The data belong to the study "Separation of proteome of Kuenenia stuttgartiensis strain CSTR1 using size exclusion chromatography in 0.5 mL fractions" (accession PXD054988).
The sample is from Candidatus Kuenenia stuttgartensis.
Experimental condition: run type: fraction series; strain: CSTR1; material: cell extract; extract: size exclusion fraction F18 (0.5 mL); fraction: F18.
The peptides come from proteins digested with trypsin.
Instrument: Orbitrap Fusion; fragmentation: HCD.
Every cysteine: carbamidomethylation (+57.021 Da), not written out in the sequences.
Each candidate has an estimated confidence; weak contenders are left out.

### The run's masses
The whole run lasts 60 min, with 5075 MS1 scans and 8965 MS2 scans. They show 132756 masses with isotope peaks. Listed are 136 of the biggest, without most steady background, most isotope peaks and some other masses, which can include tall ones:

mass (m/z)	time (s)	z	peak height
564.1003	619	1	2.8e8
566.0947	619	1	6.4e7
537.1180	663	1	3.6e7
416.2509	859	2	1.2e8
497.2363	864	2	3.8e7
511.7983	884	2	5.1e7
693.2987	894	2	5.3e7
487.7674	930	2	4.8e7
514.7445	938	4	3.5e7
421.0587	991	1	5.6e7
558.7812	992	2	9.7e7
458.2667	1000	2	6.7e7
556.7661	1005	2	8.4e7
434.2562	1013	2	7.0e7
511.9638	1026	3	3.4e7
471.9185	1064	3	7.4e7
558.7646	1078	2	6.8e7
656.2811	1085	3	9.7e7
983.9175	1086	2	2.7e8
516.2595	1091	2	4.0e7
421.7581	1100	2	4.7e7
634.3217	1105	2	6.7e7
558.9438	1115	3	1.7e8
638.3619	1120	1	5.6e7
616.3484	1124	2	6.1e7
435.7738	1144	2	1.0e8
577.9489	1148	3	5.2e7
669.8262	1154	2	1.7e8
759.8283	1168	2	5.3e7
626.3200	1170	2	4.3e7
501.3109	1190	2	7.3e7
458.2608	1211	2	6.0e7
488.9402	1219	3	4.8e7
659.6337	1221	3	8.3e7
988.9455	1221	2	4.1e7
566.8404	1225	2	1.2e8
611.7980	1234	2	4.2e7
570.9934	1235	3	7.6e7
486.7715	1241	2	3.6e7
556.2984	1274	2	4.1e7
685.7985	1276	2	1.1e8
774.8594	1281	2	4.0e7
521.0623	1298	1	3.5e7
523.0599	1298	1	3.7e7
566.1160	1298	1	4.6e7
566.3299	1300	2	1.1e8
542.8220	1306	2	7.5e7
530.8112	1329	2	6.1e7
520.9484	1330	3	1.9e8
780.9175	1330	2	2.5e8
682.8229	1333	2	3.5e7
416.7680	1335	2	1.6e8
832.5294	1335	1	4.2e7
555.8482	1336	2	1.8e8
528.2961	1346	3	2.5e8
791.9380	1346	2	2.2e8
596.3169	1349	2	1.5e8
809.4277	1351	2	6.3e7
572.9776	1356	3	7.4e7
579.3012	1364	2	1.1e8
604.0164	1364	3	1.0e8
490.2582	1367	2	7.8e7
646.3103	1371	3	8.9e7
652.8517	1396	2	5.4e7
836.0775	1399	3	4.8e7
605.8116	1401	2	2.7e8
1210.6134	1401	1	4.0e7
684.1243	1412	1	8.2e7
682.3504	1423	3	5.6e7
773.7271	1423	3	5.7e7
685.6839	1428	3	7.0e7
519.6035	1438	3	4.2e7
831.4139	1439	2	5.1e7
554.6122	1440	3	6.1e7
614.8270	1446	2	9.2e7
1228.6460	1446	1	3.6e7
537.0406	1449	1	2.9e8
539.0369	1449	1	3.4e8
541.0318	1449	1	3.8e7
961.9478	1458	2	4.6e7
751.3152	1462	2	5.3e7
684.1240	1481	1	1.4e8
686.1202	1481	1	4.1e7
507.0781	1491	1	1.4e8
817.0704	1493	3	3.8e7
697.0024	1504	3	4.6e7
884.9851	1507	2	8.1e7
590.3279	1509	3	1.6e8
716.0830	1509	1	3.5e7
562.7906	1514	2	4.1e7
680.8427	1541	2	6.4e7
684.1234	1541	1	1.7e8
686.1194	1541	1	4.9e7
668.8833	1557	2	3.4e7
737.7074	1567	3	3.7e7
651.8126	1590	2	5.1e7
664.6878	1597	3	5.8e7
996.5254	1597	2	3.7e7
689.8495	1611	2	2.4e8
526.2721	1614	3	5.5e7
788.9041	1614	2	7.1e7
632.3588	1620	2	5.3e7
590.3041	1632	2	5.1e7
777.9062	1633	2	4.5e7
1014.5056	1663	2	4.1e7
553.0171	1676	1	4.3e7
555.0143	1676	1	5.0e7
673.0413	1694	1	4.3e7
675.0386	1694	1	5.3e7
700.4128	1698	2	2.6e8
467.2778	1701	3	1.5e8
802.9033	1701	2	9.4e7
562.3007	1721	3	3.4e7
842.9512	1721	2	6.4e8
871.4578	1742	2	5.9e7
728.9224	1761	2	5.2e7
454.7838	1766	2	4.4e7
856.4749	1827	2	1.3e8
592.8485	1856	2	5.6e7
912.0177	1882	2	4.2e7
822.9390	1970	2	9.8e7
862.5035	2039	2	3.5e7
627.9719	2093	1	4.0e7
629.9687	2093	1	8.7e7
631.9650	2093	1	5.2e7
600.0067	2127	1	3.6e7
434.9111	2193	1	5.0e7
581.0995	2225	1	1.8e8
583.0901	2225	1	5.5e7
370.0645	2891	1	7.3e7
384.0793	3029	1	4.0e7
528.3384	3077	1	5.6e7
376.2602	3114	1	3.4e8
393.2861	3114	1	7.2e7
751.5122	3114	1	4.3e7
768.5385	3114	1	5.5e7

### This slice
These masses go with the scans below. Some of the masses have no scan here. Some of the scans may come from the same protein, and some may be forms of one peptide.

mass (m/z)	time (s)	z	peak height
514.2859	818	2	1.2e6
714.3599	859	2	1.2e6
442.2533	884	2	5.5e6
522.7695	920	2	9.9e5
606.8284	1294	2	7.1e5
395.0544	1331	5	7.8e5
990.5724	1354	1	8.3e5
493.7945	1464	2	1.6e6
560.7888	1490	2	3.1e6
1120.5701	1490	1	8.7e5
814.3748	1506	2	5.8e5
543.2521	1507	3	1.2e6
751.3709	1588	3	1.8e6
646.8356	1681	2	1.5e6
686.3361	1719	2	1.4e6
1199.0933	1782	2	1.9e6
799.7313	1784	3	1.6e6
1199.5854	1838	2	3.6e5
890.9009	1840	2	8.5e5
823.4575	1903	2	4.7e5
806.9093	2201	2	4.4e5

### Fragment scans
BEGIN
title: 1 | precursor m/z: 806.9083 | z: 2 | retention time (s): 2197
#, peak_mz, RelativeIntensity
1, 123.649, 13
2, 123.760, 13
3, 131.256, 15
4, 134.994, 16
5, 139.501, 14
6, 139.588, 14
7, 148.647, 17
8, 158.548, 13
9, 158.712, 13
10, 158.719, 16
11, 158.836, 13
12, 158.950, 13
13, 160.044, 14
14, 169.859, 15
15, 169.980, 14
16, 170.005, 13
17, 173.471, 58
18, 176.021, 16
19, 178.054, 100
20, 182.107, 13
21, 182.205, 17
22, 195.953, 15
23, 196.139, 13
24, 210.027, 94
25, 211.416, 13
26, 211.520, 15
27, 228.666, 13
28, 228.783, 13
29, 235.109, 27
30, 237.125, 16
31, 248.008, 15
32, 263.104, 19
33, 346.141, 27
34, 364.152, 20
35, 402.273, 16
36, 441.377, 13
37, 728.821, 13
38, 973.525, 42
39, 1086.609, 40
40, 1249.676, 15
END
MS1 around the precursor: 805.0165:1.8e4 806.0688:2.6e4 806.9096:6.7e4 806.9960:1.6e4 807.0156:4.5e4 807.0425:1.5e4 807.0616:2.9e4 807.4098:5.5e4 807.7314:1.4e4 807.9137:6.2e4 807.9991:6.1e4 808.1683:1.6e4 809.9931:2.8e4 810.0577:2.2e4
Interpreted peaks: y4 (402.273) | y9 (973.525) | y10 +I (1086.609) | y11 +Y (1249.676) | b2 +DF (263.104) | b3 +T (364.152) | b3-H2O (346.141) | a2 (235.109)
Peptide matches:
1. DFTYIDDIVEGVVK: good, 90%

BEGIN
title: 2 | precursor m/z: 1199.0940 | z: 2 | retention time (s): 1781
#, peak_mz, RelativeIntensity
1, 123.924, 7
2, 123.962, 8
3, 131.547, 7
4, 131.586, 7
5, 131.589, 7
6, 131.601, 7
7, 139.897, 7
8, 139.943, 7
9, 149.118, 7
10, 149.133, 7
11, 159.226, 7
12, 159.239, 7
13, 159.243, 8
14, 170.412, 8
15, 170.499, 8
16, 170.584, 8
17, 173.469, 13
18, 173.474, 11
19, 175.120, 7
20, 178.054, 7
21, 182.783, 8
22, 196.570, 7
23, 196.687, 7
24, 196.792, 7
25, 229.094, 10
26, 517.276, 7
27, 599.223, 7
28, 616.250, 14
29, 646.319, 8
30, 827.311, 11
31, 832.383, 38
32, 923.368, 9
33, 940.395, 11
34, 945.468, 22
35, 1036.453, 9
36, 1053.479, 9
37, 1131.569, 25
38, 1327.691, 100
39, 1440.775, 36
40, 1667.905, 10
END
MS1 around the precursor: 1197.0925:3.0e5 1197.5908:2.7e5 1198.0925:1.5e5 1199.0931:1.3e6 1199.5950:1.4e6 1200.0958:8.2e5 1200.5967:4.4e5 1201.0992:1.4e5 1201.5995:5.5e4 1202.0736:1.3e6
Interpreted peaks: y1 +R (175.120) | y4 +NVE (517.276) | y5 +E (646.319) | y7 +GE (832.383) | y8 +I (945.468) | y10 +SV (1131.569) | y12 +PV (1327.691) | y13 +L (1440.775) | y16 +GGI (1667.905) | b2 +NN (229.094) | b5 +SNW (616.250) | b5-NH3 (599.223) | b8-NH3 (827.311) | b9-NH3 (940.395) | b10-NH3 (1053.479)
Peptide matches:
1. NNSNWNGGILPVSVIGEENVER: firm, 99%

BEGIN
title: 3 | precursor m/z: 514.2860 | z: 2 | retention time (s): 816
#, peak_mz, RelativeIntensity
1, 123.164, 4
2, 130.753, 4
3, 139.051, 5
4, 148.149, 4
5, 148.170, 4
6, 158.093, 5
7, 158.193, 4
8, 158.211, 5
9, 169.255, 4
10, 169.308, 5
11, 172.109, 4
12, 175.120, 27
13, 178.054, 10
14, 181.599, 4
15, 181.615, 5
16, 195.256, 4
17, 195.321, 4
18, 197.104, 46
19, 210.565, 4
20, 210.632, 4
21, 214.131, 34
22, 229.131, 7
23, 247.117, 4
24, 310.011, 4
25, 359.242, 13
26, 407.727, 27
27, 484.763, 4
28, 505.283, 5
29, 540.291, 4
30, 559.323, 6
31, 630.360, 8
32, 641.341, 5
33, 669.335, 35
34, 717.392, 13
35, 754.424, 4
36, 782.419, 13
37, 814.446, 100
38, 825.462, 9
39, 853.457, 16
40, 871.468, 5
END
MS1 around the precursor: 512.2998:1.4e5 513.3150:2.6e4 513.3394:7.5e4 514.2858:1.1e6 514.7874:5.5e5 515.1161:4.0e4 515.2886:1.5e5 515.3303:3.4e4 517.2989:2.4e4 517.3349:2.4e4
Interpreted peaks: y1 +R (175.120) | y3 +IA (359.242) | y5 +AE (559.323) | y6 +A (630.360) | y7 +S (717.392) | y8 +P (814.446) | y8++ (407.727) | b2 +GR (214.131) | b6 (540.291) | b7 +E (669.335) | b8 +I (782.419) | b9 +A (853.457) | y1-NH3 (158.093) | y2-NH3 (229.131) | b2-NH3 (197.104) | a7 (641.341) | a8 (754.424) | a9 (825.462) | p-H2O++ (505.283)
Peptide matches:
1. GRPSAAEIAR: firm, 99%

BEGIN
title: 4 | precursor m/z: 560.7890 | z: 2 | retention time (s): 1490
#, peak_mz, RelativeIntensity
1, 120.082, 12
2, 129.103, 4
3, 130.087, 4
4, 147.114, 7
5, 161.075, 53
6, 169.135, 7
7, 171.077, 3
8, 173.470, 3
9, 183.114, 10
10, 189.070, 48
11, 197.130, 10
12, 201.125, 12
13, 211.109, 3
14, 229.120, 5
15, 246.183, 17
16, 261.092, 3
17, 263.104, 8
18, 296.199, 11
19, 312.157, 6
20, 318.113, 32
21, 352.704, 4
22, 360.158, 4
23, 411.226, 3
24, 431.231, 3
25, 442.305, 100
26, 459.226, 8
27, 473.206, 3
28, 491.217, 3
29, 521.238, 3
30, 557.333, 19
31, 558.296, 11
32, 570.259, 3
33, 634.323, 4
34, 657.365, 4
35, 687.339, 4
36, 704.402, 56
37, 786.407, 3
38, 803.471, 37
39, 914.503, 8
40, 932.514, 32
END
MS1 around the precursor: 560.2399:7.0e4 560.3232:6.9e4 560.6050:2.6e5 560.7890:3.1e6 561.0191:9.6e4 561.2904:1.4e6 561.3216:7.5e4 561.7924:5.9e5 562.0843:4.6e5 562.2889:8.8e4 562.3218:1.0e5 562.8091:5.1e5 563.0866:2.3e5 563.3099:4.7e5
Interpreted peaks: y1 +K (147.114) | y2 +V (246.183) | y4 +PV (442.305) | y5 +D (557.333) | y6 +F (704.402) | y6++ (352.704) | y7 +V (803.471) | y8 +E (932.514) | b2 +GM (189.070) | b3 +E (318.113) | y1-H2O (129.103) | y1-NH3 (130.087) | y8-H2O (914.503) | a2 (161.075) | internal PV-CO (169.135) | internal PV (197.130) | internal EV-CO (201.125) | internal EV-H2O (211.109) | internal EV (229.120) | internal ME (261.092) | internal FD (263.104) | internal PVV (296.199) | internal DPV (312.157) | internal MEV (360.158) | internal DPVV (411.226) | internal VFDP (459.226) | internal EVFD (491.217) | imm(F) (120.082)
Peptide matches:
1. GMEVFDPVVK: firm, 99%

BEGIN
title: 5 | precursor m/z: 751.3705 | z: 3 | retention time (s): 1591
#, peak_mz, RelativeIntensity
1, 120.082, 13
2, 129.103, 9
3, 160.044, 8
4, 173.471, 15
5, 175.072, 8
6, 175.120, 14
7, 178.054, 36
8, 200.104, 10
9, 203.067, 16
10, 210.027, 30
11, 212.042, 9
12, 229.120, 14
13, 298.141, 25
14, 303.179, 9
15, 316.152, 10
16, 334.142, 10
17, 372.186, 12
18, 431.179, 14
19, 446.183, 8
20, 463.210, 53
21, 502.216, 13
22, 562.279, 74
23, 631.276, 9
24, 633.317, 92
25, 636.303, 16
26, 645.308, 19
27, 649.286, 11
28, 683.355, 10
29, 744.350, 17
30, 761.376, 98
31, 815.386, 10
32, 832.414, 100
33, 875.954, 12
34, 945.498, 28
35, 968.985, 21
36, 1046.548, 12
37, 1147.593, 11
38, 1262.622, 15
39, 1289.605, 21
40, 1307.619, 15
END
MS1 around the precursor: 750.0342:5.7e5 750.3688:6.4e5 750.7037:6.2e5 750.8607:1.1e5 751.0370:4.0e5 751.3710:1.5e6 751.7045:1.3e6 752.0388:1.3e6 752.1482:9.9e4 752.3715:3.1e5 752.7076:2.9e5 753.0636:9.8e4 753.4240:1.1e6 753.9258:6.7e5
Interpreted peaks: y1 +R (175.120) | y2 +Q (303.179) | y3 +C (463.210) | y4 +V (562.279) | y5 +A (633.317) | y6 +Q (761.376) | y7 +A (832.414) | y8 +L (945.498) | y9 +T (1046.548) | y10 +T (1147.593) | y11 +D (1262.622) | y15++ (875.954) | y17++ +DA (968.985) | b2 +DS (203.067) | b3 +I (316.152) | b4 +D (431.179) | b5 +A (502.216) | b6 +F (649.286) | b12 (1307.619) | y3-NH3 (446.183) | y6-NH3 (744.350) | y7-NH3 (815.386) | b3-H2O (298.141) | b6-H2O (631.276) | b12-H2O (1289.605) | b12-H2O++ (645.308) | a2 (175.072) | internal AQ (200.104) | internal ID (229.120) | internal DAF (334.142) | imm(F) (120.082)
Peptide matches:
1. DSIDAFVNKDTTLAQAVCQR: firm, 99%

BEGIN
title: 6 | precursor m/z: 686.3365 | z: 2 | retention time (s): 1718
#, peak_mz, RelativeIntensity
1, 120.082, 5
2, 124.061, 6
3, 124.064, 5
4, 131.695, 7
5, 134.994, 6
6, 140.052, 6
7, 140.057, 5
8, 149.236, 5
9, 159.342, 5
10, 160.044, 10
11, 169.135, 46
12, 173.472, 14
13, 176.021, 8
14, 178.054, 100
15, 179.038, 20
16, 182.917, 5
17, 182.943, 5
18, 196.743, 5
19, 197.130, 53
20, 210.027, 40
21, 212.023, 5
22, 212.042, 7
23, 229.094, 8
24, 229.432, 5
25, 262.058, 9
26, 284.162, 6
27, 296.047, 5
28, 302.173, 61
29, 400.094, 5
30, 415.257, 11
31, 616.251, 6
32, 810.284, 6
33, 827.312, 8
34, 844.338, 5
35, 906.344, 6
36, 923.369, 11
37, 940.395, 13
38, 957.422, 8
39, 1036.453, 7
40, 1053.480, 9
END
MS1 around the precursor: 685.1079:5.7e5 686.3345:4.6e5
Compared with scan 2, this peptide measures about 1025.51 Da lighter. Shared peaks include scan 2's b2 and b5. Moved by the same mass: that scan's y12 to 302.173 (y3 here), y13 to 415.257 (y4 here).
Interpreted peaks: y3 +PVS (302.173) | y4 +L (415.257) | b2 +NN (229.094) | b5 +SNW (616.251) | b8 +NGG (844.338) | b9 +I (957.422) | y3-H2O (284.162) | b8-NH3 (827.312) | b9-NH3 (940.395) | b10-NH3 (1053.480)
Peptide matches:
1. NNSNWNGGILPVS: good, 90%

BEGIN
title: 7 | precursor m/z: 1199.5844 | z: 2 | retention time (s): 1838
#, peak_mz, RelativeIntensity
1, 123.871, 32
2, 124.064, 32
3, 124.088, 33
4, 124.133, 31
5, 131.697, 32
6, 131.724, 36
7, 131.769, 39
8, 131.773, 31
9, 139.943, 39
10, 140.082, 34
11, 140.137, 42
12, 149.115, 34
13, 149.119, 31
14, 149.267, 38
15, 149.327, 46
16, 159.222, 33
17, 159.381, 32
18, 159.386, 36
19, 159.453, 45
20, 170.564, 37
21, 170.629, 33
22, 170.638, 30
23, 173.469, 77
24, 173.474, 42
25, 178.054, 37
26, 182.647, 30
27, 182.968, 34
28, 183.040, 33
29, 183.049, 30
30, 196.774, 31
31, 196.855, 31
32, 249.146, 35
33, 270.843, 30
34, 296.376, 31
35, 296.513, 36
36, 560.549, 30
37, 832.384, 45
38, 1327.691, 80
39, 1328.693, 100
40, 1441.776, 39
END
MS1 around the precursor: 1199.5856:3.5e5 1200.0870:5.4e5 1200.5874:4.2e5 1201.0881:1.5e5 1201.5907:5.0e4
Interpreted peaks: y7 (832.384) | y12 (1327.691) | y12 iso1 (1328.693)
Peptide matches:
1. NNSNWN[+0.9840]GGILPVSVIGEENVER: speculative, 35%
2. NN[+0.9840]SNWNGGILPVSVIGEENVER: speculative, 15%
3. NNSN[+0.9840]WNGGILPVSVIGEENVER: speculative, 10%
4. N[+0.9840]NSNWNGGILPVSVIGEENVER: speculative, 5%
5. another sequence or form: speculative, 35%

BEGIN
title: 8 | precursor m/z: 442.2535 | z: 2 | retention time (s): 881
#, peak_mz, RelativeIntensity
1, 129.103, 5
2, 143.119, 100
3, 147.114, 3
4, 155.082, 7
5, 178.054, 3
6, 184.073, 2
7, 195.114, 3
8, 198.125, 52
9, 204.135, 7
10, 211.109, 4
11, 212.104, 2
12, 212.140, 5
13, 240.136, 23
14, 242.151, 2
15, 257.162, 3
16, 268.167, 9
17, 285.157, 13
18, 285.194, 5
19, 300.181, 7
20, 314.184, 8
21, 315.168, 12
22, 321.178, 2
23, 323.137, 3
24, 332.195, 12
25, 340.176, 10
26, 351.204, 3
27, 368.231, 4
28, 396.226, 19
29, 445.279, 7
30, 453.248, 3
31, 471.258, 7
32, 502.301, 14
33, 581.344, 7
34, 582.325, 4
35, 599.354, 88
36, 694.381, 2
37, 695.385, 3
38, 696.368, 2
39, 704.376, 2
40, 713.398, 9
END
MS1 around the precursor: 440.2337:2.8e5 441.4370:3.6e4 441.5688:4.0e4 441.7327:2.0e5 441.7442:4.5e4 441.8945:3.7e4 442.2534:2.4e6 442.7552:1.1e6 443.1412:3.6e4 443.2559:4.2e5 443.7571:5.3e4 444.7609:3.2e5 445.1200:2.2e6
Interpreted peaks: nothing assigned
Peptide matches: no peptide assigned

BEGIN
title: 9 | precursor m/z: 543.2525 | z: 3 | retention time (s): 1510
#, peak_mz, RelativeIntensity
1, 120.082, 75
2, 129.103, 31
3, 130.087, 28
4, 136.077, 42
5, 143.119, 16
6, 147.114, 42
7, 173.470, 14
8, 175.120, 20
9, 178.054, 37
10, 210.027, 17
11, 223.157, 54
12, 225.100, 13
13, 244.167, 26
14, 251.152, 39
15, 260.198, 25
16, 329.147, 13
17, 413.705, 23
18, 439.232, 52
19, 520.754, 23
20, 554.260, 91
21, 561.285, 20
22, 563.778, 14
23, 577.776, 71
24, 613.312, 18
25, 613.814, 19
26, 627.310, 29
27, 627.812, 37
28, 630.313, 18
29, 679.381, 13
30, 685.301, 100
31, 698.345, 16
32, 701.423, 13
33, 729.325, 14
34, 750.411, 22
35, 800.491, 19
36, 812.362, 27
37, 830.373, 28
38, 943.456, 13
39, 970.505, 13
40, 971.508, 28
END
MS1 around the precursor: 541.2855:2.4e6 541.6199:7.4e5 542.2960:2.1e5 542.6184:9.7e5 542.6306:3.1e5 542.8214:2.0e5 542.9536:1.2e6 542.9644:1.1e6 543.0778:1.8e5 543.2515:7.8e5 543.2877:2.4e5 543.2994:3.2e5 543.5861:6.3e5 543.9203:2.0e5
Interpreted peaks: y1 +R (175.120) | y3 +YT (439.232) | y4 +D (554.260) | y5 +M (685.301) | b6 (729.325) | b7 +T (830.373) | b8 +L (943.456) | b7-H2O (812.362) | imm(F) (120.082) | imm(Y) (136.077)
Peptide matches:
1. FESHIDTLMDYTR: firm, 99%

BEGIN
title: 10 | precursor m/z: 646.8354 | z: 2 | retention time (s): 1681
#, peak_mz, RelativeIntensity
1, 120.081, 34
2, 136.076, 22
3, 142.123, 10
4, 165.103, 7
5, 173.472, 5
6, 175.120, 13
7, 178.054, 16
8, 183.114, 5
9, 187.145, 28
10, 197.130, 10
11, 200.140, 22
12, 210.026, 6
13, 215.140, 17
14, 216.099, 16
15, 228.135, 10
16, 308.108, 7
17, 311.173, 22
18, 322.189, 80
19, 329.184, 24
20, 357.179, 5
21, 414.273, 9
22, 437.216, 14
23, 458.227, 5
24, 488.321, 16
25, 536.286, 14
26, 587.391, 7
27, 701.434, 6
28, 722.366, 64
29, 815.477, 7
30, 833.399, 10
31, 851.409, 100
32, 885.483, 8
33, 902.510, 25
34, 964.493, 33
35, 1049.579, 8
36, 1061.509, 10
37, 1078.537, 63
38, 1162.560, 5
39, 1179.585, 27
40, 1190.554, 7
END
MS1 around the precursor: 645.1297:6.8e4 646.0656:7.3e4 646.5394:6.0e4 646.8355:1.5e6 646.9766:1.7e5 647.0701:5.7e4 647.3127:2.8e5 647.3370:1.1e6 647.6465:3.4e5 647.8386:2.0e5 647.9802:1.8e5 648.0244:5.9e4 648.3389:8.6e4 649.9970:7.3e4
Interpreted peaks: y1 +R (175.120) | y2 +F (322.189) | y3 +D (437.216) | y4 +V (536.286) | y5 +W (722.366) | y6 +E (851.409) | y7 +I (964.493) | y8 +N (1078.537) | y9 +T (1179.585) | b2 +IT (215.140) | b3 +N (329.184) | y6-H2O (833.399) | y8-NH3 (1061.509) | y9-NH3 (1162.560) | b2-H2O (197.130) | b3-H2O (311.173) | a2 (187.145) | internal NI-CO (200.140) | internal TN (216.099) | internal NI (228.135) | internal NIE (357.179) | internal TNIE (458.227) | imm(F) (120.081)
Peptide matches:
1. ITNIEWVDFR: firm, 99%

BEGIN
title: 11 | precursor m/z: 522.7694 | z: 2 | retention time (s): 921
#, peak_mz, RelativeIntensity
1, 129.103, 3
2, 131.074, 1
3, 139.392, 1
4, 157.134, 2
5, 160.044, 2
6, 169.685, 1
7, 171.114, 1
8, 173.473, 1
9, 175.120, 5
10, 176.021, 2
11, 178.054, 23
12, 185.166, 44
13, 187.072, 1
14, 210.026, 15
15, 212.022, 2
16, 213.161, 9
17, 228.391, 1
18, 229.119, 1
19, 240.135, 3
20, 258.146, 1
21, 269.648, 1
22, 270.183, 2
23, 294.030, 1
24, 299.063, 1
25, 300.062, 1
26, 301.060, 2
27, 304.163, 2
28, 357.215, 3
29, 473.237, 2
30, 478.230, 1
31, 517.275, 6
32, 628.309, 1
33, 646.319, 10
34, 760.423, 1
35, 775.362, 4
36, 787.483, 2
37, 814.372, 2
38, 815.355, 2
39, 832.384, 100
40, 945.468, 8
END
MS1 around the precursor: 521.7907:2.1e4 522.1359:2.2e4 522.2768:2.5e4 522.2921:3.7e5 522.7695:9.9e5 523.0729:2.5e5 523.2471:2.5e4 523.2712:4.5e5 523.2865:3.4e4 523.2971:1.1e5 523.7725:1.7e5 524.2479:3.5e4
Against scan 2, this peptide measures about 1352.65 Da lighter. The peaks in common include scan 2's y1, y4, y5, y7 and y8.
Interpreted peaks: y1 +R (175.120) | y2 +E (304.163) | y4 +NV (517.275) | y5 +E (646.319) | y6 +E (775.362) | y7 +G (832.384) | y8 +I (945.468) | y8++ (473.237) | b2 +VI (213.161) | b3 +G (270.183) | y5-H2O (628.309) | y7-H2O (814.372) | y7-NH3 (815.355) | a2 (185.166) | internal IG (171.114) | internal GE (187.072) | internal VE (229.119)
Peptide matches:
1. VIGEENVER: firm, 99%

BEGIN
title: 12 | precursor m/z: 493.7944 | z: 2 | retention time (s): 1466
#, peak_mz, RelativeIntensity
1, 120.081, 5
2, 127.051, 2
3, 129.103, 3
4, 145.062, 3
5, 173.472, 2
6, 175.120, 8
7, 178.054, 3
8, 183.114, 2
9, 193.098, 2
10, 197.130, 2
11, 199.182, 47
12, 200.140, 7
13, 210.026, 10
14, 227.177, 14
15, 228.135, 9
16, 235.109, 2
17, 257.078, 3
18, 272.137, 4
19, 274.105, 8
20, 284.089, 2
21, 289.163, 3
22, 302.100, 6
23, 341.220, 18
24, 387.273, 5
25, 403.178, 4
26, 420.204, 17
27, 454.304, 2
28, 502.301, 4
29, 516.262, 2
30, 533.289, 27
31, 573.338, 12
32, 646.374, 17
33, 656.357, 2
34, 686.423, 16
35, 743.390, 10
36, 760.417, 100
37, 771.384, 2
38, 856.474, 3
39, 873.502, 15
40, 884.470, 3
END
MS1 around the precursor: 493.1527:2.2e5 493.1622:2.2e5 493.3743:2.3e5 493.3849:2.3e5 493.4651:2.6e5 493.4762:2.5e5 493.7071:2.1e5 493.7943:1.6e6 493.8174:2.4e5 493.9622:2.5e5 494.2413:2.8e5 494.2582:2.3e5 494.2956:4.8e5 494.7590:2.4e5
Interpreted peaks: y1 +R (175.120) | y2 +N (289.163) | y3 +M (420.204) | y4 +I (533.289) | y5 +L (646.374) | y6 +N (760.417) | y7 +I (873.502) | b2 +II (227.177) | b3 +N (341.220) | b4 +L (454.304) | y2-NH3 (272.137) | y3-NH3 (403.178) | y4-NH3 (516.262) | y6-NH3 (743.390) | y7-NH3 (856.474) | a2 (199.182) | internal IN-CO (200.140) | internal IN (228.135)
Peptide matches:
1. IINLIMNR: firm, 99%

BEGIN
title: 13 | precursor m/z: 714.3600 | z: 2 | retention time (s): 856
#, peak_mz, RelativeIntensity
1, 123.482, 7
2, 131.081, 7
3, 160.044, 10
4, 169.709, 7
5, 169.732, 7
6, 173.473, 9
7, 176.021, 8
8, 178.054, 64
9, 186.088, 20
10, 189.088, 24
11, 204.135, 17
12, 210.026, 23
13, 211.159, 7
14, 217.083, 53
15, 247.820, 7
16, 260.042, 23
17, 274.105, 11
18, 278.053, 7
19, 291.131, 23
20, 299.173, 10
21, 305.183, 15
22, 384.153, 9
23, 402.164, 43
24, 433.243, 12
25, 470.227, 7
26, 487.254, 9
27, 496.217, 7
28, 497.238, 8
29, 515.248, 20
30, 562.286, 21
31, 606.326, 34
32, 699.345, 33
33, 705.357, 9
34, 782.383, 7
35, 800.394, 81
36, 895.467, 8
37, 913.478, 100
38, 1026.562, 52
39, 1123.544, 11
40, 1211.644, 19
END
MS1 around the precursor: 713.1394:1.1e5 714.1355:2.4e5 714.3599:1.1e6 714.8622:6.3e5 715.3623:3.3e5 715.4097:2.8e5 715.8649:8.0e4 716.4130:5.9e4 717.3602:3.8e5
Interpreted peaks: nothing assigned
Peptide matches: not identified

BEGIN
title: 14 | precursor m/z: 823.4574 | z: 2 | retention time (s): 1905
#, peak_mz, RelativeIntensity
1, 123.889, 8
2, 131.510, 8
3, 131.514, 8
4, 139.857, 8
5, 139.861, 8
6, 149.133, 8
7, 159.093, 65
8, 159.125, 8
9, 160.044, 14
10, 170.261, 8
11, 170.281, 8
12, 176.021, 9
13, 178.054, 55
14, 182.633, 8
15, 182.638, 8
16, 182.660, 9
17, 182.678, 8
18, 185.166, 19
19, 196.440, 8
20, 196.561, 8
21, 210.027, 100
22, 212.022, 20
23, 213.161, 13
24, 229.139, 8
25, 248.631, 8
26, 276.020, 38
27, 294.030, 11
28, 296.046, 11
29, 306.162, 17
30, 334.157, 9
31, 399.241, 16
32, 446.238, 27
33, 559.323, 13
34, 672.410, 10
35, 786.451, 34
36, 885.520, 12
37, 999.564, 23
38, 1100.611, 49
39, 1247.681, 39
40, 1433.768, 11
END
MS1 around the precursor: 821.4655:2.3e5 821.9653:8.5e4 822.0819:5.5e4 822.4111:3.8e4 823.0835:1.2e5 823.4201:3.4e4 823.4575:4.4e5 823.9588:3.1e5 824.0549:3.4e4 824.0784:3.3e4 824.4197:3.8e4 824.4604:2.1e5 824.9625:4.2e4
Interpreted peaks: y4 (446.238) | y5 +I (559.323) | y6 +L (672.410) | y7 +N (786.451) | y8 +V (885.520) | y9 +N (999.564) | y10 +T (1100.611) | y11 +F (1247.681) | y12 +W (1433.768) | b2 +VL (213.161) | b3 +W (399.241) | a2 (185.166) | internal WF-CO (306.162) | internal WF (334.157) | imm(W) (159.093)
Peptide matches:
1. VLWFTNVNLINNAK: firm, 99%

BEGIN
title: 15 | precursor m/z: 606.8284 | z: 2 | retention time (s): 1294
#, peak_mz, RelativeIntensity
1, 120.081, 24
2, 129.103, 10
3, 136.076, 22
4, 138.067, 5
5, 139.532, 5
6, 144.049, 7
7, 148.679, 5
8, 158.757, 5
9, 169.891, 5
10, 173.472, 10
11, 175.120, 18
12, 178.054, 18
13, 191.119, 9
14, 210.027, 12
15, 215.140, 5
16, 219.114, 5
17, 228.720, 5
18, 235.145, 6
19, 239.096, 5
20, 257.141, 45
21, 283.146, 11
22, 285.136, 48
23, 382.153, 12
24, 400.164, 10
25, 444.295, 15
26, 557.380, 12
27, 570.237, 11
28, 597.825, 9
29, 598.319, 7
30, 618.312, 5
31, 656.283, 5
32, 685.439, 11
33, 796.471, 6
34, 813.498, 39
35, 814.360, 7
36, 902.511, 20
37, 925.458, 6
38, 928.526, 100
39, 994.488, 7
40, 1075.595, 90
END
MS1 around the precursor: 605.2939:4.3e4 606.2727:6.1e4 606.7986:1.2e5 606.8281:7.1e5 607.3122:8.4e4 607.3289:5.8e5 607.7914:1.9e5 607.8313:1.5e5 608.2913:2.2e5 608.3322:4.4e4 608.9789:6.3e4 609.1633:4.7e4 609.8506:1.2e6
Interpreted peaks: y1 +R (175.120) | y4 +GVL (444.295) | y5 +L (557.380) | y6 +Q (685.439) | y7 +Q (813.498) | y8 +D (928.526) | y9 +F (1075.595) | b2 +HF (285.136) | b3 +D (400.164) | b5 +QQ (656.283) | b8 +LGV (925.458) | y7-NH3 (796.471) | b3-H2O (382.153) | a2 (257.141) | p-H2O++ (597.825) | p-NH3++ (598.319) | imm(F) (120.081)
Peptide matches:
1. HFDQQLGVLR: firm, 99%

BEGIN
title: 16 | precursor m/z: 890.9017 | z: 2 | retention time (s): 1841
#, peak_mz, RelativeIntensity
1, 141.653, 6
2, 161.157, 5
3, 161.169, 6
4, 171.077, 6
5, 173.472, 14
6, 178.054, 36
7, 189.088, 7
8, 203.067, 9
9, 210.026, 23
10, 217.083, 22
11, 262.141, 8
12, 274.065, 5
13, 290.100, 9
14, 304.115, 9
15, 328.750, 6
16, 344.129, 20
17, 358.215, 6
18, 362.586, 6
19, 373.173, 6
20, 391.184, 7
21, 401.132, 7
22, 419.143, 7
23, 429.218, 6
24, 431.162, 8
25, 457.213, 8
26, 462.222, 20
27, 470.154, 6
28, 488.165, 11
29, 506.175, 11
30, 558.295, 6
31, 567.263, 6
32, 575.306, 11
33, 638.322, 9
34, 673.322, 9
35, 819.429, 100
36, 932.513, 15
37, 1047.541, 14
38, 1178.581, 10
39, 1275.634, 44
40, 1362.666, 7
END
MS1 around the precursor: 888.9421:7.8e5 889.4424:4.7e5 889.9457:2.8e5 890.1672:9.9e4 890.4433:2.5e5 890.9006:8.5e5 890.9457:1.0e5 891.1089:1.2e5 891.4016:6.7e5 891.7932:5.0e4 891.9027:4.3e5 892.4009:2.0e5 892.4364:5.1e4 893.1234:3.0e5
Interpreted peaks: y2 +DK (262.141) | y3 +E (391.184) | y4 +A (462.222) | y5 +L (575.306) | y7 +PF (819.429) | y8 +I (932.513) | y9 +D (1047.541) | y10 +M (1178.581) | y11 +P (1275.634) | y11++ (638.322) | y12 +S (1362.666) | b2 +TD (217.083) | b3 +S (304.115) | b4 +D (419.143) | b5 +S (506.175) | y3-H2O (373.173) | y12-NH3++ (673.322) | b4-H2O (401.132) | b5-H2O (488.165) | a2 (189.088) | internal DS (203.067) | internal SDS (290.100) | internal PMD (344.129) | internal IPF (358.215) | internal DSPM (431.162) | internal PMDI (457.213) | internal PFLAE (558.295)
Peptide matches:
1. TDSDSPMDIPFLAEDK: firm, 99%

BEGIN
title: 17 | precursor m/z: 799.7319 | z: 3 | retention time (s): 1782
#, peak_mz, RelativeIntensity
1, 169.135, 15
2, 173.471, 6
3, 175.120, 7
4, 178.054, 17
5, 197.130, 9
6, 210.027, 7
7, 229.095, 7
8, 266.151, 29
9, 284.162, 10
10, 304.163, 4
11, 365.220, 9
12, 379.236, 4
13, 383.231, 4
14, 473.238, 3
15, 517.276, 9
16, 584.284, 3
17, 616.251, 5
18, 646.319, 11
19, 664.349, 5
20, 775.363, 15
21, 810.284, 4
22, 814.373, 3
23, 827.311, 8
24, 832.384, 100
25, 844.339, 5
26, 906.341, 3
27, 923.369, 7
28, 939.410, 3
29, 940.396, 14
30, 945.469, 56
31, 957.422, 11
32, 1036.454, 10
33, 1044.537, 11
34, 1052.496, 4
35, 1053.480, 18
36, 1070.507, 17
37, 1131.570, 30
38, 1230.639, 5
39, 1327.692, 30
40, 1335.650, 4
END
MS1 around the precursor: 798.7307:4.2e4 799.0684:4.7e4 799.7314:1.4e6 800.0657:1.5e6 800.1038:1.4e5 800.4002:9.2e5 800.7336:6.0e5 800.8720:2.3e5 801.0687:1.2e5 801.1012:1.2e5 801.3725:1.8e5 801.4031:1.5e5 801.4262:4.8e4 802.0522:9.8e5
Same neutral mass as scan 2, in a different charge state and at about the same time. The peaks in common include that scan's b5, y1, y4, y5, y7, y8, y10 and y12.
Interpreted peaks: y1 +R (175.120) | y2 +E (304.163) | y4 +NV (517.276) | y5 +E (646.319) | y6 +E (775.363) | y7 +G (832.384) | y8 +I (945.469) | y8++ (473.238) | y9 +V (1044.537) | y10 +S (1131.570) | y11 +V (1230.639) | y12 +P (1327.692) | y12++ (664.349) | b2 +NN (229.095) | b5 +SNW (616.251) | b8 +NGG (844.339) | b9 +I (957.422) | b10 +L (1070.507) | y7-H2O (814.373) | b8-NH3 (827.311) | b9-H2O (939.410) | b9-NH3 (940.396) | b10-H2O (1052.496) | b10-NH3 (1053.480) | b13-H2O (1335.650) | internal PV-CO (169.135) | internal PV (197.130) | internal PVS-H2O (266.151) | internal PVS (284.162) | internal PVSV (383.231)
Peptide matches:
1. NNSNWNGGILPVSVIGEENVER: firm, 99%

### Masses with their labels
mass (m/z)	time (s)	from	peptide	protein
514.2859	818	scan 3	GRPSAAEIAR	Uncharacterized protein (Q1PV63)
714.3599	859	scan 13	no label	-
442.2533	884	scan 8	no label	-
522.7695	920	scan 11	VIGEENVER	Uncharacterized protein (Q1PV63)
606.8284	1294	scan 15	HFDQQLGVLR	Phosphate-specific transport system accessory protein PhoU (A0A2C9CDM6)
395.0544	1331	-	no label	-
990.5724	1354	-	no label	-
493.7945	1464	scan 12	IINLIMNR	Uncharacterized protein (Q1PV63)
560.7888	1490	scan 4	GMEVFDPVVK	Uncharacterized protein (Q1PV63)
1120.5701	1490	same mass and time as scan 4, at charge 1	GMEVFDPVVK	Uncharacterized protein (Q1PV63)
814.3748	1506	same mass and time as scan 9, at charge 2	FESHIDTLMDYTR	Uncharacterized protein (Q1PV63)
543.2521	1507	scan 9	FESHIDTLMDYTR	Uncharacterized protein (Q1PV63)
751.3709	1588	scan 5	DSIDAFVNKDTTLAQAVCQR	Phosphate-specific transport system accessory protein PhoU (A0A2C9CDM6)
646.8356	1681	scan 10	ITNIEWVDFR	Uncharacterized protein (Q1PV63)
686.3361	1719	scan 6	NNSNWNGGILPVS	Uncharacterized protein (Q1PV63)
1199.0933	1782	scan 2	NNSNWNGGILPVSVIGEENVER	Uncharacterized protein (Q1PV63)
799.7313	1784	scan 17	NNSNWNGGILPVSVIGEENVER	Uncharacterized protein (Q1PV63)
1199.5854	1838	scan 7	NNSNWN[+0.9840]GGILPVSVIGEENVER (only a guess)	Uncharacterized protein (Q1PV63), if the peptide is right
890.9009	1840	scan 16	TDSDSPMDIPFLAEDK	Uncharacterized protein (Q1PV63)
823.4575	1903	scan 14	VLWFTNVNLINNAK	narG
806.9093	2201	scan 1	DFTYIDDIVEGVVK	lpsL

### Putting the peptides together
- Scans 2, 3, 4, 6, 9, 10, 11, 12, 16 and 17: 9 peptides of Uncharacterized protein (KsCSTR_00850, Q1PV63, Kuenenia stuttgartiensis). These scans cover residues 91-100, 157-164, 202-211, 215-236, 242-257, 316-325 and 341-353 of its 360 residues. Scan 7 may belong here too.
- Scans 5 and 15: 2 peptides of Phosphate-specific transport system accessory protein PhoU (phoU_2, A0A2C9CDM6, Kuenenia stuttgartiensis). These scans cover residues 4-13 and 132-151 of its 223 residues.